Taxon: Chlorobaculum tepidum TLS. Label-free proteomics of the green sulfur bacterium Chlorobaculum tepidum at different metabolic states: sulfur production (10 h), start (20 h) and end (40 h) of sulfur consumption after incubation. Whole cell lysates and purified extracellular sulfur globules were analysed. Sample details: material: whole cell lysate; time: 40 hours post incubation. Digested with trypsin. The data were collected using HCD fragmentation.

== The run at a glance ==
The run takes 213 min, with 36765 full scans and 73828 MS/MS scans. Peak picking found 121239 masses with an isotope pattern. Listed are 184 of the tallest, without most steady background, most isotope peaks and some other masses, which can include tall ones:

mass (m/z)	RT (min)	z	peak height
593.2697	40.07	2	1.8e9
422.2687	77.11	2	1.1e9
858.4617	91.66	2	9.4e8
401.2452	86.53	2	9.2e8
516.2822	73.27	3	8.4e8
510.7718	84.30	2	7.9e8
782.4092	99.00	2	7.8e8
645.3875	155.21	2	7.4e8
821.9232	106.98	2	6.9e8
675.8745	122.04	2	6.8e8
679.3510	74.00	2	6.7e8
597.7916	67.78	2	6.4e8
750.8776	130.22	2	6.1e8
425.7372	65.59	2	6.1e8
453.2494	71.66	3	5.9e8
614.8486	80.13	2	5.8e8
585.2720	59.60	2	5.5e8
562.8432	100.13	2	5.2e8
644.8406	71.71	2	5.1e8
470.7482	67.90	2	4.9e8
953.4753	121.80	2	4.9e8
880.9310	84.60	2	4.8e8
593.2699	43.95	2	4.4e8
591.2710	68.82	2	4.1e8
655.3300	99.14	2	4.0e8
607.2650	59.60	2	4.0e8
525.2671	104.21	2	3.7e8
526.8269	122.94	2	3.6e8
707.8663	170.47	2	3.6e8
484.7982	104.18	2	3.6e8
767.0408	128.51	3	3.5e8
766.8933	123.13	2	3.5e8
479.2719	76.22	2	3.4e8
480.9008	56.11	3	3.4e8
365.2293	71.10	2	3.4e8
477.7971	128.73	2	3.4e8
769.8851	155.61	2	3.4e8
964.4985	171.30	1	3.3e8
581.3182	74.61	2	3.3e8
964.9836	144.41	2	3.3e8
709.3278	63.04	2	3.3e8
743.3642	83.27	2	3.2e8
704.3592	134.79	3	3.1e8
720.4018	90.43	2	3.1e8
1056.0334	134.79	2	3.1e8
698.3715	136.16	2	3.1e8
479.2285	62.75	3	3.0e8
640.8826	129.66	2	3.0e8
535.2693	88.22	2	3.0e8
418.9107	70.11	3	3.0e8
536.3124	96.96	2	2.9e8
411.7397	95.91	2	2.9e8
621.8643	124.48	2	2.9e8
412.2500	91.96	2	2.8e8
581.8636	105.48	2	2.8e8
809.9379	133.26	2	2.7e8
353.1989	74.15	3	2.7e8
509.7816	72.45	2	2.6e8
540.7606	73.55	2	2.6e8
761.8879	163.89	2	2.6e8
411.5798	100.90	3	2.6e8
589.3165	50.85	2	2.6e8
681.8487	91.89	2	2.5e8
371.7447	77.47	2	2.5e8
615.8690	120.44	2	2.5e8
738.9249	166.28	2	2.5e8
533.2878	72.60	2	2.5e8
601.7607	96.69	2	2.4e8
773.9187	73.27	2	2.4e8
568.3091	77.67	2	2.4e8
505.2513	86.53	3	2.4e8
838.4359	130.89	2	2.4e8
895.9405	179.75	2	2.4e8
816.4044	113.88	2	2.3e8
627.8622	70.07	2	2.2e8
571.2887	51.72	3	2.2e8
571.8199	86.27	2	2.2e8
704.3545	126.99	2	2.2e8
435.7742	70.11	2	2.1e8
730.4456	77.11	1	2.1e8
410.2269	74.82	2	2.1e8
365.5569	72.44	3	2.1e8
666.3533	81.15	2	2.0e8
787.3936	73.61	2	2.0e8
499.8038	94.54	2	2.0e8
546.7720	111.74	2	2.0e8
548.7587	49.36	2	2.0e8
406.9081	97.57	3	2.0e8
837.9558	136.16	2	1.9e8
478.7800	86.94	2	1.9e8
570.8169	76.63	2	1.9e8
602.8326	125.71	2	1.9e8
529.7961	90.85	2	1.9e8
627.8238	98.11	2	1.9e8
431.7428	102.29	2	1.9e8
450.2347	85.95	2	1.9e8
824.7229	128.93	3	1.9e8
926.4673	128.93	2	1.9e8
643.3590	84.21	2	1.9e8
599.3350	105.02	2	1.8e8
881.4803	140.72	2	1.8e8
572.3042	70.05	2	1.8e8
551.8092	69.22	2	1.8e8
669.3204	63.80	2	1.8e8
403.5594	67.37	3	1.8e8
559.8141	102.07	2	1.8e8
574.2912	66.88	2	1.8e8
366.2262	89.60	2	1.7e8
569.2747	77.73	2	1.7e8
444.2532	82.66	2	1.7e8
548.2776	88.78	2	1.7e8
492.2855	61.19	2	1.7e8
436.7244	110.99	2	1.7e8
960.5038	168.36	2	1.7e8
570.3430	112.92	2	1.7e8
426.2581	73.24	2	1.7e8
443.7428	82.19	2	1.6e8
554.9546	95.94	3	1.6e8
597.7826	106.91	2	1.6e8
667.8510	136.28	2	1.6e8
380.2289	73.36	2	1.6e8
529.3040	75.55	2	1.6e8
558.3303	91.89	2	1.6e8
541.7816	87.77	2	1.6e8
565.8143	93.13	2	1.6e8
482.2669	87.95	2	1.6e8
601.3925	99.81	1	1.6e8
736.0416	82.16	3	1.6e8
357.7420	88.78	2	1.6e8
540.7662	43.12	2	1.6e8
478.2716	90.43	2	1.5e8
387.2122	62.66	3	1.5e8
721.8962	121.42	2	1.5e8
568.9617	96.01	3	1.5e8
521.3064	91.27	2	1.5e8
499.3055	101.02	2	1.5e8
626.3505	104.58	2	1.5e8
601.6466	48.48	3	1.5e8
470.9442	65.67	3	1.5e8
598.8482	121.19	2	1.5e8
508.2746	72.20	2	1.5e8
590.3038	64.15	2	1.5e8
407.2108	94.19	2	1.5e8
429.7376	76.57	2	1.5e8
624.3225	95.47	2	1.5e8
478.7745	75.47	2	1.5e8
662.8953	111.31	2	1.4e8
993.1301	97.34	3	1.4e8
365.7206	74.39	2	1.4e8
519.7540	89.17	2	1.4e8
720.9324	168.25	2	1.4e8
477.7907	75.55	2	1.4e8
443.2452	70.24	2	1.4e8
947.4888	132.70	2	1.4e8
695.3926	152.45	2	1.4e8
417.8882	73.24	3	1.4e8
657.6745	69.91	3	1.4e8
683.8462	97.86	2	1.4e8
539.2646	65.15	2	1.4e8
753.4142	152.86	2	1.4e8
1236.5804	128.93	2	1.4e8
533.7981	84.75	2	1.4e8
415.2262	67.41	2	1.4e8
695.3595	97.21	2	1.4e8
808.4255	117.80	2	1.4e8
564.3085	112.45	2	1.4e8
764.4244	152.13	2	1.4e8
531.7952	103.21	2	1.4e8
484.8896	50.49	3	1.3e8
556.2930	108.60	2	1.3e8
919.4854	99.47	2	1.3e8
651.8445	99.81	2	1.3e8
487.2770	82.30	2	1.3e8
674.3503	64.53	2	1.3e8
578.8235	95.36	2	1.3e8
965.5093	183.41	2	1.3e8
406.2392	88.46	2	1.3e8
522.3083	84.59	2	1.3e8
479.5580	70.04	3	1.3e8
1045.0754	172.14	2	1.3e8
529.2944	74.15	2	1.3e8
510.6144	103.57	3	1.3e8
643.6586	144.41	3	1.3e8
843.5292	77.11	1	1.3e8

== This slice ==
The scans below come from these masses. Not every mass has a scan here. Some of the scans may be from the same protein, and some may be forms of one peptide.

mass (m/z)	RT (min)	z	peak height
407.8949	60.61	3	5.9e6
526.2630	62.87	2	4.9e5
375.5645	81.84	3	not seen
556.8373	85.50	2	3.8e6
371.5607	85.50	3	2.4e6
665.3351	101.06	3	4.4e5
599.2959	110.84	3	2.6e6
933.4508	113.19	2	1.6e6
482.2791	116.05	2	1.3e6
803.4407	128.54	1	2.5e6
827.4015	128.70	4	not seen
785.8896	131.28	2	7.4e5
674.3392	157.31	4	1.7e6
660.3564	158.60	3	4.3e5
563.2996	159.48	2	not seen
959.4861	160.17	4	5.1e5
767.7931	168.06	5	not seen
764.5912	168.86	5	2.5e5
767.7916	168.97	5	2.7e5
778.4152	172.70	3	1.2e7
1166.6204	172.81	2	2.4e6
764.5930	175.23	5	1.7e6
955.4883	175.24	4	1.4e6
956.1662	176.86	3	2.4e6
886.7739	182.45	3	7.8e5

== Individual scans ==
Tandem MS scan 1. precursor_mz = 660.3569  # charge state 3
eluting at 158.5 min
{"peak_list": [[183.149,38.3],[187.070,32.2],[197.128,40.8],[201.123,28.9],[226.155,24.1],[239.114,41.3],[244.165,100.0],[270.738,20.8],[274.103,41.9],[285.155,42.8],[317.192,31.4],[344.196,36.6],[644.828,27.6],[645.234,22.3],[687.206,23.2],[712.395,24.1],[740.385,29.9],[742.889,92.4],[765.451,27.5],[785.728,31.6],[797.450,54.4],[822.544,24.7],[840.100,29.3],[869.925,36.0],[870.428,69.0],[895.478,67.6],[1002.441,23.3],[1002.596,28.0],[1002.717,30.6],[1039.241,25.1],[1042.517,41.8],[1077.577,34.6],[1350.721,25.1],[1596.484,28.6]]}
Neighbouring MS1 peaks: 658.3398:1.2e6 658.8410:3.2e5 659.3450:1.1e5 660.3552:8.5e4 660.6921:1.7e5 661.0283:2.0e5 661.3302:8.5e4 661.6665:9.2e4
Peaks accounted for: 285.155 [b3], 317.192 [y3], 344.196 [internal PVF], 644.828 [y12(2+)], 742.889 [y14(2+)], 895.478 [y9], 1042.517 [y10], 1077.577 [y11-CH4SO]
Proposed sequence: GLNPLPVFVM(+15.99)GVEGHVAAR
Probability: 90%

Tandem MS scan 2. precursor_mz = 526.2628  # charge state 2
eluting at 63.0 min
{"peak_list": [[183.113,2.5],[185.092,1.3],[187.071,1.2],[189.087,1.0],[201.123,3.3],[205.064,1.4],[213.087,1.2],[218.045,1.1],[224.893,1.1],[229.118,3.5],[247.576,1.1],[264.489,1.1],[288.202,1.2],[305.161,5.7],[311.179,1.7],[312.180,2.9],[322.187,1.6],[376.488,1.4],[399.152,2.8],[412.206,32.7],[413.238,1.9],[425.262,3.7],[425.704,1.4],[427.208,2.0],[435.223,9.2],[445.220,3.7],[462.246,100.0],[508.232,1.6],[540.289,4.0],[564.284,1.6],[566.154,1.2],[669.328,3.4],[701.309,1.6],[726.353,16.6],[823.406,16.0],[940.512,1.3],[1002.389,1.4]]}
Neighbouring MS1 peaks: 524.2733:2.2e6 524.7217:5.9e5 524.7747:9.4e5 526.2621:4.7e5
Peaks accounted for: 201.123 [a2], 229.118 [b2], 312.180 [y2], 399.152 [internal DPGE], 412.206 [y7(2+)], 425.262 [y3], 540.289 [y4], 669.328 [y5], 726.353 [y6], 823.406 [y7]
Proposed sequence: IDPGEDLHR
Probability: 99%

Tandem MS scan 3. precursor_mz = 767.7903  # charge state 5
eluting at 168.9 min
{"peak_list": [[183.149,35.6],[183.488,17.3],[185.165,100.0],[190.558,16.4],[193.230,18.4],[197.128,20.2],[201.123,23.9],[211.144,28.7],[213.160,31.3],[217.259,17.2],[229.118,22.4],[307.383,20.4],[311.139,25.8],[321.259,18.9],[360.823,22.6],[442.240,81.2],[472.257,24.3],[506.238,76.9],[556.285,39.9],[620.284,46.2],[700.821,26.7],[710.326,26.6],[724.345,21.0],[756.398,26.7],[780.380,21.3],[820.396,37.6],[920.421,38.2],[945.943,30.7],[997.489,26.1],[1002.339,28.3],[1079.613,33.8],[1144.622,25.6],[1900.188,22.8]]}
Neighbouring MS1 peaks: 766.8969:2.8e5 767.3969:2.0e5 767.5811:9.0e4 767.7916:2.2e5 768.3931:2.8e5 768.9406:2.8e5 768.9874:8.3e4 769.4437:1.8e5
Peaks accounted for: 185.165 [a2], 213.160 [b2], 442.240 [y4-CH4SO], 472.257 [internal PVFQ], 506.238 [y4], 556.285 [y5-CH4SO], 620.284 [y5], 756.398 [y7-CH4SO], 820.396 [y7], 1079.613 [y10-CH4SO]
Proposed sequence: VIDPGEDLHRDPWNTPVFQIM(+15.99)SKPIISINPSM(+15.99)R
Probability: 60%
Alternative assignments: another sequence or form [40%]

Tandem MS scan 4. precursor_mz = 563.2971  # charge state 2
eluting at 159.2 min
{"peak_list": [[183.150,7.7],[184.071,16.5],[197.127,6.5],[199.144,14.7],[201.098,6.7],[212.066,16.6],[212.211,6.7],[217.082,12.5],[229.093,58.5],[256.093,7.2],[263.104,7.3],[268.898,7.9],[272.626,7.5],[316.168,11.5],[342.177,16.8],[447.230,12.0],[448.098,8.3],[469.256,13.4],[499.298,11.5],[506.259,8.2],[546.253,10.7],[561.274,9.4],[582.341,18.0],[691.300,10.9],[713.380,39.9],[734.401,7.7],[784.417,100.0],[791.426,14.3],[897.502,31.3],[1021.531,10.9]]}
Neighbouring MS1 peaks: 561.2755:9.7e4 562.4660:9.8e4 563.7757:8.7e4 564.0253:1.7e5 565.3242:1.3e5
Peaks accounted for: 201.098 [a2], 212.066 [b2-NH3], 229.093 [b2], 316.168 [internal IAM], 342.177 [b3], 469.256 [y3], 582.341 [y4], 713.380 [y5], 784.417 [y6], 897.502 [y7]
Proposed sequence: NNIAMLFFR
Probability: 99%

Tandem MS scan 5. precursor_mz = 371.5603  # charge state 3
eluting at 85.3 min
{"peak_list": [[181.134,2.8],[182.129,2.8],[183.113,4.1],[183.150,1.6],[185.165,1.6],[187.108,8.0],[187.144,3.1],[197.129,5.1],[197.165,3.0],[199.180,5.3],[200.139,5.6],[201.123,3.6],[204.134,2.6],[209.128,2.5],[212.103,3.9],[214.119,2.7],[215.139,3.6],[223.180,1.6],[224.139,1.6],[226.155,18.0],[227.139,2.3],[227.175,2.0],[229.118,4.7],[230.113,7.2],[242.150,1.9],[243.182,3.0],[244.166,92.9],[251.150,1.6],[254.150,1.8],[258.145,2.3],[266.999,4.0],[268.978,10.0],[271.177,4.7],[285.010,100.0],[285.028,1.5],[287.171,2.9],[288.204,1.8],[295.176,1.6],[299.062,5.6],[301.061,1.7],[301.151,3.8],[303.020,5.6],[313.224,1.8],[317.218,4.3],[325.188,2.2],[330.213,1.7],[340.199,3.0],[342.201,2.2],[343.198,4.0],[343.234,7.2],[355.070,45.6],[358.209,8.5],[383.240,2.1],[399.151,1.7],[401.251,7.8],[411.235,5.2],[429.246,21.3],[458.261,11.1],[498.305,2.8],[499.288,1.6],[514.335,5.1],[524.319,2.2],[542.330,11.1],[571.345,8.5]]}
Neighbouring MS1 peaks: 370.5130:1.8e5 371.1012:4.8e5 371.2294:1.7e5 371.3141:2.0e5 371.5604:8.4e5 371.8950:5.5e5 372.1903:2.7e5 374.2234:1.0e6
Peaks accounted for: 182.129 [b2-H2O], 183.113 [b2-NH3], 200.139 [b2], 212.103 [internal ASA-H2O], 226.155 [y2-H2O], 227.139 [y2-NH3], 230.113 [internal ASA], 244.166 [y2], 287.171 [b3], 301.151 [internal ASAA], 330.213 [a4], 340.199 [b4-H2O], 342.201 [internal LLD], 343.198 [internal SAAL], 343.234 [y3], 358.209 [b4], 401.251 [a5], 411.235 [b5-H2O], 429.246 [b5], 458.261 [y4], 514.335 [a6], 524.319 [b6-H2O], 542.330 [b6], 571.345 [y5]
Proposed sequence: KASAALLDVPK
Probability: 99%

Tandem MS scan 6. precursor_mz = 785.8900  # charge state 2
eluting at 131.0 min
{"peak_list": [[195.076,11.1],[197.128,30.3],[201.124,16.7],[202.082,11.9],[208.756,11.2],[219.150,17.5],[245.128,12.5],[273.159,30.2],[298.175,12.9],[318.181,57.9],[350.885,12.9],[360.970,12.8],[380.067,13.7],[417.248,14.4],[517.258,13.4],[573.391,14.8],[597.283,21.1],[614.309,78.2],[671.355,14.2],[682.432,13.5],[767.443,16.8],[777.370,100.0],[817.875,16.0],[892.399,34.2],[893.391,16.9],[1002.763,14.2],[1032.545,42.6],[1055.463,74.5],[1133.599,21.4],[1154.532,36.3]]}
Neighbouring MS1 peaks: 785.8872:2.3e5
Peaks accounted for: 318.181 [b3], 417.248 [b4], 517.258 [y5], 597.283 [y6-NH3], 614.309 [y6], 777.370 [y7], 892.399 [y8], 1055.463 [y9], 1154.532 [y10]
Proposed sequence: VAFVVYDYPPGMGR
Probability: 99%

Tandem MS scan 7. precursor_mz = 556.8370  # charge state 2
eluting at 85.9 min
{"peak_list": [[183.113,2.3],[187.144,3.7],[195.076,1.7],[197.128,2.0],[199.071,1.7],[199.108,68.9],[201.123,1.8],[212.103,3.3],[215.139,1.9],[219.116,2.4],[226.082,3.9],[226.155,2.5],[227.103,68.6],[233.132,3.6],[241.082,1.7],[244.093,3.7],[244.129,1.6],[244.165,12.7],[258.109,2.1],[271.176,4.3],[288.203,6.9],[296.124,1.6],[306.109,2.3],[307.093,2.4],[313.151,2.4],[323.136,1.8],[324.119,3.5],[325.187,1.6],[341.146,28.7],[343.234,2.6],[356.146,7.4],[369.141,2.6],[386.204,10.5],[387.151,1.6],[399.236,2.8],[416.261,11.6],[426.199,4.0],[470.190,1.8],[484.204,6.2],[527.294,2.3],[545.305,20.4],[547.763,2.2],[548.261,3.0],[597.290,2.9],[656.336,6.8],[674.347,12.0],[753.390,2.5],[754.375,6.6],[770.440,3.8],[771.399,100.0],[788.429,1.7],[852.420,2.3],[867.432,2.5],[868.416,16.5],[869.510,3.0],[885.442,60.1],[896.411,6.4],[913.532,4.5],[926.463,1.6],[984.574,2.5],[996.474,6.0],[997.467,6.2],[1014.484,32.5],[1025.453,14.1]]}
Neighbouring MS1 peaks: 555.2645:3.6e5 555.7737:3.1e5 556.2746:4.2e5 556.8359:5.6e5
Peaks accounted for: 183.113 [b2-NH3], 226.155 [y2-H2O], 244.165 [y2], 343.234 [y3], 770.440 [b8], 869.510 [b9], 913.532 [y9], 984.574 [y10]
Proposed sequence: KASAALLDVPK
Probability: 90%

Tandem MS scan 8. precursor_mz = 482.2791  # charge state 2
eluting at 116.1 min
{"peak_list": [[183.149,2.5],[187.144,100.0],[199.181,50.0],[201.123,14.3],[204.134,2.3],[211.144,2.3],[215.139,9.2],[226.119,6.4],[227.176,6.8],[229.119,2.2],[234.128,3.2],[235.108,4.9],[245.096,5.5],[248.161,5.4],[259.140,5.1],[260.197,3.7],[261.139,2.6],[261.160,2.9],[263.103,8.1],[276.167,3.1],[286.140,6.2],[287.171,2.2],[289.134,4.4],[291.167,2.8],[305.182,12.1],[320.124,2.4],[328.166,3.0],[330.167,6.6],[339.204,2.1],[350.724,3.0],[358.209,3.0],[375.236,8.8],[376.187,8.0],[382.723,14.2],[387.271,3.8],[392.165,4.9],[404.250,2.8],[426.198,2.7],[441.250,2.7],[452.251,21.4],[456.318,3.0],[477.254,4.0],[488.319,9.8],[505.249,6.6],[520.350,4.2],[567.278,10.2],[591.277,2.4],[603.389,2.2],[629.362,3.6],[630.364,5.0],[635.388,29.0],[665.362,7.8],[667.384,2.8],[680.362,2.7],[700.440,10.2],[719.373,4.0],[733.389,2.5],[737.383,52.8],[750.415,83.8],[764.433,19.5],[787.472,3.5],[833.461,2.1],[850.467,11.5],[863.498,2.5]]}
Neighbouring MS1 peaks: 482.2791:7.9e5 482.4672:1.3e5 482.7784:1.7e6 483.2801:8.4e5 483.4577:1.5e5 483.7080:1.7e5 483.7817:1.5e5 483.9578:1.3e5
Peaks accounted for: 199.181 [a2], 227.176 [b2], 248.161 [y2], 286.140 [internal GID], 287.171 [y3-H2O], 305.182 [y3], 320.124 [internal DFG], 376.187 [internal IDF], 452.251 [y4], 567.278 [y5], 680.362 [y6], 719.373 [y7-H2O], 737.383 [y7], 850.467 [y8]
Proposed sequence: IIGIDFGTK
Probability: 99%

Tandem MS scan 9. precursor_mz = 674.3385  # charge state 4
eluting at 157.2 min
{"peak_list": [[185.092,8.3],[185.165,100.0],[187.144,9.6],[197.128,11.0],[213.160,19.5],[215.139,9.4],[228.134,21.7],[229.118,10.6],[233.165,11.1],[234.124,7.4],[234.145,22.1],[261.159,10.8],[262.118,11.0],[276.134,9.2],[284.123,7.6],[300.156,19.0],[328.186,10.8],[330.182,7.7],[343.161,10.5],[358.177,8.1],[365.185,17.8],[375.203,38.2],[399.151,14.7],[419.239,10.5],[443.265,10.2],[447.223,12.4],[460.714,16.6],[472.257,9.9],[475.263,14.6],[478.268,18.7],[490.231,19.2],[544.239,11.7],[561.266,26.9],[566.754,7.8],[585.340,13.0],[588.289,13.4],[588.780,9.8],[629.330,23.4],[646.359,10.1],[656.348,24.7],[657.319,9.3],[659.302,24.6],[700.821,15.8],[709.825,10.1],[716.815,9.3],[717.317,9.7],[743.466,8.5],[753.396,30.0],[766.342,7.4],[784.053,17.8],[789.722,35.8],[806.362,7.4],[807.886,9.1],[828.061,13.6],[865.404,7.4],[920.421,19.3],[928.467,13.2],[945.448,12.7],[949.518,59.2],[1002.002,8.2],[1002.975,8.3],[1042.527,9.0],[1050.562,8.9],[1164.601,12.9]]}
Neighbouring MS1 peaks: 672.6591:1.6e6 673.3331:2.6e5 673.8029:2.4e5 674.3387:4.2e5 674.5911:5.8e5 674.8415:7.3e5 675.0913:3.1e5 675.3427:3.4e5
Peaks accounted for: 185.165 [a2], 213.160 [b2], 234.145 [y2], 284.123 [internal PGE], 328.186 [b3], 365.185 [y3], 375.203 [internal VFQ], 399.151 [internal DPGE], 472.257 [internal PVFQ], 475.263 [y8(2+)], 478.268 [y4], 585.340 [internal PVFQI], 753.396 [y6], 789.722 [y20(3+)], 828.061 [y21(3+)], 928.467 [y15(2+)], 949.518 [y8], 1042.527 [y17(2+)], 1050.562 [y9], 1164.601 [y10]
Proposed sequence: VIDPGEDLHRDPWNTPVFQIMSK
Probability: 99%

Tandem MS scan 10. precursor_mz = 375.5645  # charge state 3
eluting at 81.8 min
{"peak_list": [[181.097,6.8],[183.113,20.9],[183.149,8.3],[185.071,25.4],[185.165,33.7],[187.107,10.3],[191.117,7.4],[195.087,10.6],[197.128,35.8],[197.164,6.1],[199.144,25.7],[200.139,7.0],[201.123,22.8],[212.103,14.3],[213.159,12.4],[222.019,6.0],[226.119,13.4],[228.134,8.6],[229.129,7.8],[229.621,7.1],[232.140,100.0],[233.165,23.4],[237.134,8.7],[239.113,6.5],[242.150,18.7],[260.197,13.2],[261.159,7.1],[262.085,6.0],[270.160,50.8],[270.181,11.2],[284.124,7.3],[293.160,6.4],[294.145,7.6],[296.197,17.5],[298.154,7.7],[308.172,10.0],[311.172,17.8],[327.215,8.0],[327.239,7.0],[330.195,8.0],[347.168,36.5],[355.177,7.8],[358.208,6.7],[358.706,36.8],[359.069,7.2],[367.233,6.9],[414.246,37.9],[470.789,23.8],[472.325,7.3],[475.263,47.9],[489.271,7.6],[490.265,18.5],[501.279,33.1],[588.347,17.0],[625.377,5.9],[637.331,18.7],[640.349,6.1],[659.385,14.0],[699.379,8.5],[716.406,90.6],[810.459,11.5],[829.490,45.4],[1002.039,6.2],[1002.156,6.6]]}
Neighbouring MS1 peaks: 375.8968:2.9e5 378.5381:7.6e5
Peaks accounted for: 185.165 [internal VL-CO], 197.128 [b2], 199.144 [internal VV], 213.159 [internal VL], 229.129 [y4-H2O(2+)], 229.621 [y4-NH3(2+)], 232.140 [y2], 242.150 [internal LGA], 270.181 [internal VLG], 296.197 [b3], 330.195 [y6(2+)], 347.168 [y3], 358.706 [y7(2+)], 475.263 [y4], 588.347 [y5], 659.385 [y6], 699.379 [y7-NH3], 716.406 [y7], 829.490 [y8]
Proposed sequence: PVVLGAIKDGR
Probability: 99%

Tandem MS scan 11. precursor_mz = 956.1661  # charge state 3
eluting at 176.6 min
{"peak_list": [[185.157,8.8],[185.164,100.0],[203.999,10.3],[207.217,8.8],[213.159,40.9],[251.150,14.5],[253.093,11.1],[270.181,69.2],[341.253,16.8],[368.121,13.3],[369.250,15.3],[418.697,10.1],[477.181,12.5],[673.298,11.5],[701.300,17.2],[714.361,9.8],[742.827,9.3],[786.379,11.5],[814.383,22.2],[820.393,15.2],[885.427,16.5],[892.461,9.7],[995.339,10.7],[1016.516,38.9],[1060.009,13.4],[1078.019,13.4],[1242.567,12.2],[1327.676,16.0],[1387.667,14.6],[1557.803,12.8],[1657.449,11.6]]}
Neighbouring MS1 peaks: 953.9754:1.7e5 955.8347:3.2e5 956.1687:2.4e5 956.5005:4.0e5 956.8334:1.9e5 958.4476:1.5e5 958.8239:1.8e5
Peaks accounted for: 185.164 [a2], 213.159 [b2], 251.150 [internal LH], 253.093 [internal HD], 270.181 [b3], 341.253 [a4], 368.121 [internal HDD], 369.250 [b4], 701.300 [internal PVHDDH], 820.393 [y7], 1016.516 [y9], 1557.803 [y14]
Proposed sequence: VIGVLNM(+15.99)TDVLHAVEELPVHDDHIAL at M+1
Probability: 85%
Alternative assignments: another sequence or form [15%]

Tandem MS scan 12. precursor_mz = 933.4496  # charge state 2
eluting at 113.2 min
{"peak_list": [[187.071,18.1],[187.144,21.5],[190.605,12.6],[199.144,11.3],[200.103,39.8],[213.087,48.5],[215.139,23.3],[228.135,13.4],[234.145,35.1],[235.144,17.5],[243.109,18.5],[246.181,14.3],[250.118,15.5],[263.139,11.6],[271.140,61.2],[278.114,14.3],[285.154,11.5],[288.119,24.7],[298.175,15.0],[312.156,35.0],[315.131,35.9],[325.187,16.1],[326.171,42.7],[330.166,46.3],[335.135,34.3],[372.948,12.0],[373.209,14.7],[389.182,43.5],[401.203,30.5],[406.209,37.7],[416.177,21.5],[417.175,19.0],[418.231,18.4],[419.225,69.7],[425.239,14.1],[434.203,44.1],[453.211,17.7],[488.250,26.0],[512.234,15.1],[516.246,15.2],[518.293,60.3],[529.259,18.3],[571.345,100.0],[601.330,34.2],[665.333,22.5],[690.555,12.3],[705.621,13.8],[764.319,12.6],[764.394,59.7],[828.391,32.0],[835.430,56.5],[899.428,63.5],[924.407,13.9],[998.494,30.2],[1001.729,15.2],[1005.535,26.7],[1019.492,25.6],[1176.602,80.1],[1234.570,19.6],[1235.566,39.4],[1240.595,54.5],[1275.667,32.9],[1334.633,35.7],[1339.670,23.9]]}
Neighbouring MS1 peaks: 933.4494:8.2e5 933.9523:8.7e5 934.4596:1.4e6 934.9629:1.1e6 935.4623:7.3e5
Peaks accounted for: 246.181 [y2], 271.140 [b3], 406.209 [a4], 417.175 [b4-NH3], 434.203 [b4], 516.246 [b5-NH3], 571.345 [y5], 1234.570 [y12]
Proposed sequence: VGNYVVSEDGSGMPDIVK
Probability: 90%

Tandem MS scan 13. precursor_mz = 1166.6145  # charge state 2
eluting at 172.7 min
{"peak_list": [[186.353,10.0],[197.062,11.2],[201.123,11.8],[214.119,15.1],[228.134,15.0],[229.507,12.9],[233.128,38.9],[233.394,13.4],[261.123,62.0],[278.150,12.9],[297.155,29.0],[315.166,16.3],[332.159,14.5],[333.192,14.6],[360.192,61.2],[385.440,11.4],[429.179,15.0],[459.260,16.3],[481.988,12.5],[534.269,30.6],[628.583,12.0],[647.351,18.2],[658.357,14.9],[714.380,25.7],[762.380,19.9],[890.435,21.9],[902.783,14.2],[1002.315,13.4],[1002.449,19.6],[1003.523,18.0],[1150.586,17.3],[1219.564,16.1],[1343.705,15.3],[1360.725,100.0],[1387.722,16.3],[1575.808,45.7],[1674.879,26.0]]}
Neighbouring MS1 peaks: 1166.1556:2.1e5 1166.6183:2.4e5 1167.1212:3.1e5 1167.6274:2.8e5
Peaks accounted for: 228.134 [b2], 233.128 [internal PY-CO], 261.123 [internal PY], 297.155 [internal VSQ-H2O], 315.166 [internal VSQ], 332.159 [internal APY], 333.192 [y2], 360.192 [internal PYV], 459.260 [internal PYVV], 534.269 [y4], 647.351 [y5], 658.357 [b6], 714.380 [internal PLFIQD], 762.380 [y6], 890.435 [y7], 1003.523 [y8], 1150.586 [y9], 1343.705 [y11-NH3], 1360.725 [y11], 1575.808 [y13], 1674.879 [y14]
Proposed sequence: LNAPYVVSQPLFIQDINSWK
Probability: 90%

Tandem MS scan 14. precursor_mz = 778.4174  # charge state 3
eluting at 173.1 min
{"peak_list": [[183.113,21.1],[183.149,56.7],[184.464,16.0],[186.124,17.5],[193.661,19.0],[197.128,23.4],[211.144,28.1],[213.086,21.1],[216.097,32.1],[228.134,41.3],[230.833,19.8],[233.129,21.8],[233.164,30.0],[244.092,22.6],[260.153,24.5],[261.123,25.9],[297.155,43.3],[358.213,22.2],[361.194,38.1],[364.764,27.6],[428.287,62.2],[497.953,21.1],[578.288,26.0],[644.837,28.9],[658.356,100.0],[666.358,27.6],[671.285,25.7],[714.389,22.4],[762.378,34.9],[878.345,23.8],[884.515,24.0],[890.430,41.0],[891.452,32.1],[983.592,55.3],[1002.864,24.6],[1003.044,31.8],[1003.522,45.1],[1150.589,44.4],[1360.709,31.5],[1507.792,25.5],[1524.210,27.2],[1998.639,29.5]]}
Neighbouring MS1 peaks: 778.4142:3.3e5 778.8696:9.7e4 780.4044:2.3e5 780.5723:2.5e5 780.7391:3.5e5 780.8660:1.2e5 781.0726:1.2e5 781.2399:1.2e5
Peaks accounted for: 228.134 [b2], 358.213 [internal PLF], 658.356 [b6], 762.378 [y6], 890.430 [y7], 1003.522 [y8], 1150.589 [y9]
Proposed sequence: LNAPYVVSQPLFIQDINSWK at M+1
Probability: 90%

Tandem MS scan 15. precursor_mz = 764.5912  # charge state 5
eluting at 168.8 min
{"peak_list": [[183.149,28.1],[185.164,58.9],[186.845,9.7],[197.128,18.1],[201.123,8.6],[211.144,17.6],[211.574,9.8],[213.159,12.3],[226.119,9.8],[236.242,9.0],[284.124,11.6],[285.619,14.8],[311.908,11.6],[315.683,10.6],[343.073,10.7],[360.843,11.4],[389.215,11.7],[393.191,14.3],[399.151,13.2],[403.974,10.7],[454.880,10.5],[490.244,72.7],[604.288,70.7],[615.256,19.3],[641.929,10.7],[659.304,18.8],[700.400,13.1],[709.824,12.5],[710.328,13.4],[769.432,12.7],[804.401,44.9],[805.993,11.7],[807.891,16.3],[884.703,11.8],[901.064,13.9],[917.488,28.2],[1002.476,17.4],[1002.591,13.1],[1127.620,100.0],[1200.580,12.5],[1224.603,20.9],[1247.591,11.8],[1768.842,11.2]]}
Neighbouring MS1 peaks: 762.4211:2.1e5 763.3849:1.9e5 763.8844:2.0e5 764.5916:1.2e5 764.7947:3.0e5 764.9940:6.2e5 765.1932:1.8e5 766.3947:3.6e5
Peaks accounted for: 183.149 [internal PI-CO], 185.164 [a2], 197.128 [internal PV], 201.123 [internal IS], 211.144 [internal PI], 213.159 [b2], 284.124 [internal PGE], 393.191 [y3], 399.151 [internal DPGE], 490.244 [y4], 604.288 [y5], 804.401 [y7], 917.488 [y8], 1127.620 [y10], 1247.591 [b11]
Proposed sequence: VIDPGEDLHRDPWNTPVFQIM(+15.99)SKPIISINPSMR
Probability: 90%

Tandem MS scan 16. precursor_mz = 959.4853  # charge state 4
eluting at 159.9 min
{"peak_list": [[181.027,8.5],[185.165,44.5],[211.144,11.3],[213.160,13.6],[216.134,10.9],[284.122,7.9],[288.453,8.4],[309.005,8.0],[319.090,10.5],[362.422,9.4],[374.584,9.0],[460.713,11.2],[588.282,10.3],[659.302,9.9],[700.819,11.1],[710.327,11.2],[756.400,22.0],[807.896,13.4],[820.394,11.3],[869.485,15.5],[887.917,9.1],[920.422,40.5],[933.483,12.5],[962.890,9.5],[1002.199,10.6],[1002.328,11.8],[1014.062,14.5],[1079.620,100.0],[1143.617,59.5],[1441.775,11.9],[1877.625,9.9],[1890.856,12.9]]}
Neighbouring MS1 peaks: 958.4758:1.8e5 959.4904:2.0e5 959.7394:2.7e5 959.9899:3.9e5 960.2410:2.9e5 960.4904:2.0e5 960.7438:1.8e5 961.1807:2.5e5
Compared with scan 15, this peptide measures about 15.99 Da heavier. The peaks in common include scan 15's b2. Moved by the same mass: scan 15's y7 to 820.394, y8 to 933.483, y10 to 1143.617.
Peaks accounted for: 185.165 [a2], 213.160 [b2], 284.122 [internal PGE], 756.400 [y7-CH4SO], 820.394 [y7], 869.485 [y8-CH4SO], 933.483 [y8], 1079.620 [y10-CH4SO], 1143.617 [y10], 1441.775 [y13-CH4SO]
Proposed sequence: VIDPGEDLHRDPWNTPVFQIM(+15.99)SKPIISINPSM(+15.99)R
Probability: 60%
Alternative assignments: another sequence or form [40%]

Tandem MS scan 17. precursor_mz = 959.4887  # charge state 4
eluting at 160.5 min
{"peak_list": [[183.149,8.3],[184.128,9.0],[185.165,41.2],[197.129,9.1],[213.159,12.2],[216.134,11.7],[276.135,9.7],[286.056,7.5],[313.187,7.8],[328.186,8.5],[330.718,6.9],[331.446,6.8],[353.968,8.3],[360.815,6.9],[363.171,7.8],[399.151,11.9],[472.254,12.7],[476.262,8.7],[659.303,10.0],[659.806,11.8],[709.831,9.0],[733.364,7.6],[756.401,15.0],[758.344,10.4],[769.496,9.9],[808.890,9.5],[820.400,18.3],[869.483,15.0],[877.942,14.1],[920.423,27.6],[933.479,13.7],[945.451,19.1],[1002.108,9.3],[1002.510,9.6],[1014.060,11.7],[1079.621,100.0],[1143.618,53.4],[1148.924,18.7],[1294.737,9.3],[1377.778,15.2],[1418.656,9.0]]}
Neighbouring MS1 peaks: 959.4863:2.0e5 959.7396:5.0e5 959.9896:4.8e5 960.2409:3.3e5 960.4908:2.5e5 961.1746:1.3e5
Against scan 15, the neutral mass is about 16.01 Da heavier. The peaks in common include that scan's b2. Moved by the same mass: that scan's y7 to 820.400, y8 to 933.479, y10 to 1143.618.
Peaks accounted for: 185.165 [a2], 213.159 [b2], 313.187 [internal SKP], 328.186 [b3], 363.171 [internal M(+15.99)SK], 399.151 [internal DPGE], 472.254 [internal PVFQ], 733.364 [y6], 756.401 [y7-CH4SO], 820.400 [y7], 869.483 [y8-CH4SO], 933.479 [y8], 1079.621 [y10-CH4SO], 1143.618 [y10]
Proposed sequence: VIDPGEDLHRDPWNTPVFQIM(+15.99)SKPIISINPSM(+15.99)R
Probability: 60%
Alternative assignments: another sequence or form [40%]

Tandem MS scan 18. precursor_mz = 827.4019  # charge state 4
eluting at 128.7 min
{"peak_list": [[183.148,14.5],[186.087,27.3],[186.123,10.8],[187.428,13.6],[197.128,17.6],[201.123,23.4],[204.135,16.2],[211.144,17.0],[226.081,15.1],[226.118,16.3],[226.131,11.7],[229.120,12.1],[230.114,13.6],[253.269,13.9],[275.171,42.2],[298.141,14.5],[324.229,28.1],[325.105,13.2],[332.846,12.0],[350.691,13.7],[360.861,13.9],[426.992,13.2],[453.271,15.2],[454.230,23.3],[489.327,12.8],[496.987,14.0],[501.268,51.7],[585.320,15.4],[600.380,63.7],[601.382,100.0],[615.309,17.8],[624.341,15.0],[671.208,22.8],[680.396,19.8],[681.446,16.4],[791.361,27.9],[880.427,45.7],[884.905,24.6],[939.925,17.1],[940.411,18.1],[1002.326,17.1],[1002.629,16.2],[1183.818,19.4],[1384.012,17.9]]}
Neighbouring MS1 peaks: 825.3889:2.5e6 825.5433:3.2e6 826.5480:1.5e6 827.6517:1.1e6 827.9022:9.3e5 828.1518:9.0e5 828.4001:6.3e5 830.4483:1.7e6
Peaks accounted for: 186.123 [y2-H2O], 201.123 [a2], 204.135 [y2], 229.120 [b2], 275.171 [y3], 298.141 [internal PEA], 454.230 [b4-H2O], 501.268 [y5], 585.320 [b5], 615.309 [y6], 680.396 [b6-H2O], 791.361 [y14(2+)], 880.427 [y8], 939.925 [y16-NH3(2+)]
Proposed sequence: EVKDLIGQNAELTQWTDQDLEHQNPEAGK
Probability: 90%

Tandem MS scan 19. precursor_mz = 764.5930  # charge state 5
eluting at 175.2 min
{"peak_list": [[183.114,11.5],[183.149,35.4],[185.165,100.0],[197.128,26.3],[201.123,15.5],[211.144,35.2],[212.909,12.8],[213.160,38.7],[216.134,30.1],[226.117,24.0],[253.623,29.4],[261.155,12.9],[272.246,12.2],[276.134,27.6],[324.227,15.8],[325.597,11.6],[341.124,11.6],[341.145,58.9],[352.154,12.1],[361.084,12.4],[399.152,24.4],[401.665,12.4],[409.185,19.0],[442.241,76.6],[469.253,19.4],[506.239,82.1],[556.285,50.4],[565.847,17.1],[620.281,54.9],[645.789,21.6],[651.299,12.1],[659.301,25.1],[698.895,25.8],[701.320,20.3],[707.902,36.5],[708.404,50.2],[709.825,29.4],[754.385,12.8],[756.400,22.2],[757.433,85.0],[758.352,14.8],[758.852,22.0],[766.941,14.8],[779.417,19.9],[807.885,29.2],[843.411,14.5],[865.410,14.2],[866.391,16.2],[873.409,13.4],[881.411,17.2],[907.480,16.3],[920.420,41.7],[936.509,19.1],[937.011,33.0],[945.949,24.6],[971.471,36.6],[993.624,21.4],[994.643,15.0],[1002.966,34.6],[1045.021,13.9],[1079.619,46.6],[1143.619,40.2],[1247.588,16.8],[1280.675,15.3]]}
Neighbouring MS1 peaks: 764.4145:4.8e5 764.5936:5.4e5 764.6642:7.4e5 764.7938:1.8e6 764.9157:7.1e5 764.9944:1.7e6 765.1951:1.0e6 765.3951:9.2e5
Peaks accounted for: 185.165 [a2], 213.160 [b2], 253.623 [y4(2+)], 324.227 [internal PII], 399.152 [internal DPGE], 409.185 [y3], 442.241 [y4-CH4SO], 506.239 [y4], 556.285 [y5-CH4SO], 620.281 [y5], 756.400 [y7-CH4SO], 873.409 [b15(2+)], 971.471 [b17(2+)], 1045.021 [b18(2+)], 1079.619 [y10-CH4SO], 1143.619 [y10], 1247.588 [b11]
Proposed sequence: VIDPGEDLHRDPWNTPVFQIMSKPIISINPSM(+15.99)R
Probability: 90%
Probably mixed in: RIPGFPIVLHGASSVPQDLVQM(+15.99)INAHGGK (4+), giving 261.155 [y3], 469.253 [y5], 843.411 [y8], 993.624 [b9]

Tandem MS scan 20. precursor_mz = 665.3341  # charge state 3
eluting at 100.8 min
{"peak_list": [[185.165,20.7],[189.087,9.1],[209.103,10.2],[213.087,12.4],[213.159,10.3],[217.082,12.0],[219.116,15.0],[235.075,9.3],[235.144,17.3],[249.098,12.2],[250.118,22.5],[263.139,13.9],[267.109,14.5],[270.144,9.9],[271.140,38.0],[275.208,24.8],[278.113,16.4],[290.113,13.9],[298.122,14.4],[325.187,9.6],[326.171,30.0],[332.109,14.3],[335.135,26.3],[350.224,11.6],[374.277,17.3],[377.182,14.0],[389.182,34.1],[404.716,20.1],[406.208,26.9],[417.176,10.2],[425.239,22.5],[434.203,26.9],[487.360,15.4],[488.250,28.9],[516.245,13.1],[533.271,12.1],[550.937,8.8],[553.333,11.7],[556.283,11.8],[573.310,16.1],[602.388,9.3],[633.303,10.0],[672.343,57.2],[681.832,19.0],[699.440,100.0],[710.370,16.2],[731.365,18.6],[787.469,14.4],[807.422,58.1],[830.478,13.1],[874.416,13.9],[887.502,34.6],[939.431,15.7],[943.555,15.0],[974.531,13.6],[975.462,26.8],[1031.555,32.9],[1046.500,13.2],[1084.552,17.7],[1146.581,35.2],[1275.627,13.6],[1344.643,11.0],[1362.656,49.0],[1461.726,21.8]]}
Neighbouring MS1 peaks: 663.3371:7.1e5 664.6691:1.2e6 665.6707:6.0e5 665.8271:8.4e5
Relative to scan 12, the neutral mass is about 128.10 Da heavier. The peaks in common include scan 12's b3 and b4. Shifted by that mass: that scan's y2 to 374.277 (y3 here), y5 to 699.440 (y6 here), y12 to 1362.656 (y13 here).
Peaks accounted for: 185.165 [internal IV-CO], 189.087 [internal SE-CO], 213.087 [internal PD], 213.159 [internal IV], 217.082 [internal SE], 235.144 [internal YV-CO], 250.118 [internal NY-CO], 263.139 [internal YV], 271.140 [b3], 275.208 [y2], 278.113 [internal NY], 326.171 [internal PDI], 332.109 [internal SED], 335.135 [internal GNY], 350.224 [y6(2+)], 374.277 [y3], 377.182 [internal NYV], 406.208 [a4], 417.176 [b4-NH3], 425.239 [internal PDIV], 434.203 [b4], 487.360 [y4], 516.245 [b5-NH3], 533.271 [b5], 553.333 [internal PDIVK], 602.388 [y5], 681.832 [y13(2+)], 699.440 [y6], 731.365 [y14(2+)], 830.478 [y7], 887.502 [y8], 974.531 [y9], 1031.555 [y10], 1146.581 [y11], 1275.627 [y12], 1344.643 [y13-H2O], 1362.656 [y13], 1461.726 [y14]
Proposed sequence: VGNYVVSEDGSGMPDIVKK
Probability: 99%

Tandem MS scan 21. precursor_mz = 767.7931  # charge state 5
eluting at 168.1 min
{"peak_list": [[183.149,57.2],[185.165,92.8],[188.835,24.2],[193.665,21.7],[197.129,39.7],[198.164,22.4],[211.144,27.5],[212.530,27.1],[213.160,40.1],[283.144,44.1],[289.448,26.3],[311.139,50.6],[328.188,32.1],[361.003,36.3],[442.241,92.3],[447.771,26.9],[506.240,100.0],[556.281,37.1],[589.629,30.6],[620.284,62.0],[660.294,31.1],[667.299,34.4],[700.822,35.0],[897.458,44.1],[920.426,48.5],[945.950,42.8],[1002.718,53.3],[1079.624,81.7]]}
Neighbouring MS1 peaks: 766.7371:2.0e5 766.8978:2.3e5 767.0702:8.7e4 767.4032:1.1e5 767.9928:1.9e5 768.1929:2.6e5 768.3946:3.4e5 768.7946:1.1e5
Relative to scan 19, the neutral mass is about 16.00 Da heavier. Shared peaks include scan 19's b2, y4 and y5.
Peaks accounted for: 185.165 [a2], 213.160 [b2], 328.188 [b3], 442.241 [y4-CH4SO], 506.240 [y4], 556.281 [y5-CH4SO], 620.284 [y5], 1079.624 [y10-CH4SO]
Proposed sequence: VIDPGEDLHRDPWNTPVFQIM(+15.99)SKPIISINPSM(+15.99)R
Probability: 60%
Alternative assignments: another sequence or form [40%]

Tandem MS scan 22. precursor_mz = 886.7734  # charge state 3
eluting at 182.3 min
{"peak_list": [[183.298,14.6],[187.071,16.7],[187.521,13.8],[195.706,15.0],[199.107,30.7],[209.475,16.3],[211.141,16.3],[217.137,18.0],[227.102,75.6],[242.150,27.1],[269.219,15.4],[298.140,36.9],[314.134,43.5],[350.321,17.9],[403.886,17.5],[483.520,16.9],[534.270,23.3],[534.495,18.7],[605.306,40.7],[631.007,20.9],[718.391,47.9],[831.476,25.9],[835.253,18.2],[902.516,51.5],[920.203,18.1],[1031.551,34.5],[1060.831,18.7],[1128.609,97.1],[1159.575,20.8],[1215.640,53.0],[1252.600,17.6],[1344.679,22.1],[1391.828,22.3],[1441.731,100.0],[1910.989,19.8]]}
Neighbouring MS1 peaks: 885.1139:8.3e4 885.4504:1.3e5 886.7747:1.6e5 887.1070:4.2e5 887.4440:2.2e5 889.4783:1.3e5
Peaks accounted for: 187.071 [internal EG], 199.107 [internal PE-CO], 227.102 [internal PE], 242.150 [b2], 298.140 [internal PEA], 314.134 [internal PES], 534.270 [y4], 605.306 [y5], 718.391 [y6], 831.476 [y7], 902.516 [y8], 1031.551 [y9], 1128.609 [y10], 1215.640 [y11], 1344.679 [y12], 1441.731 [y13]
Proposed sequence: LQNEGYNVGELPESPEALLAMLDR
Probability: 90%

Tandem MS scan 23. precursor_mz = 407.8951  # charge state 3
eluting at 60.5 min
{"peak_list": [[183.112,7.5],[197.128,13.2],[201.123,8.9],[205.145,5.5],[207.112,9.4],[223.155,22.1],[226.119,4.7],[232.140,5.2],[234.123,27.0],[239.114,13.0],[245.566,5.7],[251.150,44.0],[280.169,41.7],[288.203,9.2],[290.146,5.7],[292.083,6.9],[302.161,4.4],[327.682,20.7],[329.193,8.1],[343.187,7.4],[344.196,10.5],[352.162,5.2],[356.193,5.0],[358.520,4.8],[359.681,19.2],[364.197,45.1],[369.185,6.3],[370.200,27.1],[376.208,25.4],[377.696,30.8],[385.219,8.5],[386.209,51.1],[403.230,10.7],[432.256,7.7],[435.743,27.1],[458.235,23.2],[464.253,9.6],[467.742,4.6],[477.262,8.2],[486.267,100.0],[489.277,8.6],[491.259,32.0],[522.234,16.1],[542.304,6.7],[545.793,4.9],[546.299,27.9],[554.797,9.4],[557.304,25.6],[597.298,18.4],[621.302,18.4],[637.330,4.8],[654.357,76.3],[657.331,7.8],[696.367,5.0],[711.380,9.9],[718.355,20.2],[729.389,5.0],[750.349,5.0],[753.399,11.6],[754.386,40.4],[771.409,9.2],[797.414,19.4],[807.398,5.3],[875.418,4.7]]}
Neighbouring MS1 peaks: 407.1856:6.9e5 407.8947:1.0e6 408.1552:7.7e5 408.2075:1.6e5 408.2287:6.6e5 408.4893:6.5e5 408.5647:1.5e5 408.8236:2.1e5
Peaks accounted for: 183.112 [internal TV-H2O], 197.128 [internal VP], 201.123 [internal TV], 223.155 [a2], 239.114 [internal HT], 251.150 [b2], 280.169 [y4(2+)], 290.146 [y2], 369.185 [internal PDR], 370.200 [y9(3+)], 377.696 [y6-NH3(2+)], 385.219 [y3-H2O], 386.209 [y6(2+)], 403.230 [y3], 435.743 [y7(2+)], 477.262 [y8-H2O(2+)], 486.267 [y8(2+)], 542.304 [y4-NH3], 545.793 [y9-H2O(2+)], 554.797 [y9(2+)], 597.298 [internal PDRLD], 657.331 [y5-NH3], 753.399 [y6-H2O], 754.386 [y6-NH3], 771.409 [y6]
Proposed sequence: LHTVPDRLDR
Probability: 99%

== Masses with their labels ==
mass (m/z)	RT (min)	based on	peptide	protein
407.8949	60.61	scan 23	LHTVPDRLDR	magnesium chelatase (H2VFJ5)
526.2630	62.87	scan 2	IDPGEDLHR	CBS domain protein (Q8KAV7)
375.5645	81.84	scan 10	PVVLGAIKDGR	magnesium chelatase (H2VFJ5)
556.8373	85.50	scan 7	KASAALLDVPK	magnesium chelatase (H2VFJ5)
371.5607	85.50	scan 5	KASAALLDVPK	magnesium chelatase (H2VFJ5)
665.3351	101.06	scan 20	VGNYVVSEDGSGMPDIVKK	magnesium chelatase (H2VFJ5)
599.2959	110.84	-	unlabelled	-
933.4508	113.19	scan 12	VGNYVVSEDGSGMPDIVK	magnesium chelatase (H2VFJ5)
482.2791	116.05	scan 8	IIGIDFGTK	CT0082
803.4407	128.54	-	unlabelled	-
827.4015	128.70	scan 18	EVKDLIGQNAELTQWTDQDLEHQNPEAGK	magnesium chelatase (H2VFJ5)
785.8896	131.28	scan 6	VAFVVYDYPPGMGR	magnesium chelatase (H2VFJ5)
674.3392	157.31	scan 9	VIDPGEDLHRDPWNTPVFQIMSK	CBS domain protein (Q8KAV7)
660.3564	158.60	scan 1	GLNPLPVFVM(+15.99)GVEGHVAAR	magnesium chelatase (H2VFJ5)
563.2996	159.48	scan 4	NNIAMLFFR	magnesium chelatase (H2VFJ5)
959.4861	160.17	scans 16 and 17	VIDPGEDLHRDPWNTPVFQIM(+15.99)SKPIISINPSM(+15.99)R (uncertain)	CBS domain protein (Q8KAV7), if the peptide is right
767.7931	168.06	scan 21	VIDPGEDLHRDPWNTPVFQIM(+15.99)SKPIISINPSM(+15.99)R (uncertain)	CBS domain protein (Q8KAV7), if the peptide is right
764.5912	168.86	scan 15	VIDPGEDLHRDPWNTPVFQIM(+15.99)SKPIISINPSMR	CBS domain protein (Q8KAV7)
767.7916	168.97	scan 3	VIDPGEDLHRDPWNTPVFQIM(+15.99)SKPIISINPSM(+15.99)R (uncertain)	CBS domain protein (Q8KAV7), if the peptide is right
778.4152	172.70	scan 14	LNAPYVVSQPLFIQDINSWK at M+1	magnesium chelatase (H2VFJ5)
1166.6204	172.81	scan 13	LNAPYVVSQPLFIQDINSWK	magnesium chelatase (H2VFJ5)
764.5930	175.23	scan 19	VIDPGEDLHRDPWNTPVFQIMSKPIISINPSM(+15.99)R	CBS domain protein (Q8KAV7)
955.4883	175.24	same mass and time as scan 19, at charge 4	VIDPGEDLHRDPWNTPVFQIMSKPIISINPSM(+15.99)R	CBS domain protein (Q8KAV7)
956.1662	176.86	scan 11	VIGVLNM(+15.99)TDVLHAVEELPVHDDHIAL at M+1	CBS domain protein (Q8KAV7)
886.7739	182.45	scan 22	LQNEGYNVGELPESPEALLAMLDR	magnesium chelatase (H2VFJ5)

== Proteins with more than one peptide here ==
- Scans 1, 4, 5, 6, 7, 10, 12, 13, 14, 18, 20, 22 and 23: 11 peptides of magnesium chelatase (CT1955, H2VFJ5). These scans cover residues 51-79, 128-146, 261-269, 290-308, 351-370, 394-414, 435-459 and 468-491 of its 1295 residues.
- Scans 2, 9, 11, 15 and 19: 4 peptides of CBS domain protein (CT2044, Q8KAV7). These scans cover residues 67-99 and 123-148 of its 148 residues. Scans 3, 16, 17 and 21 may belong here too.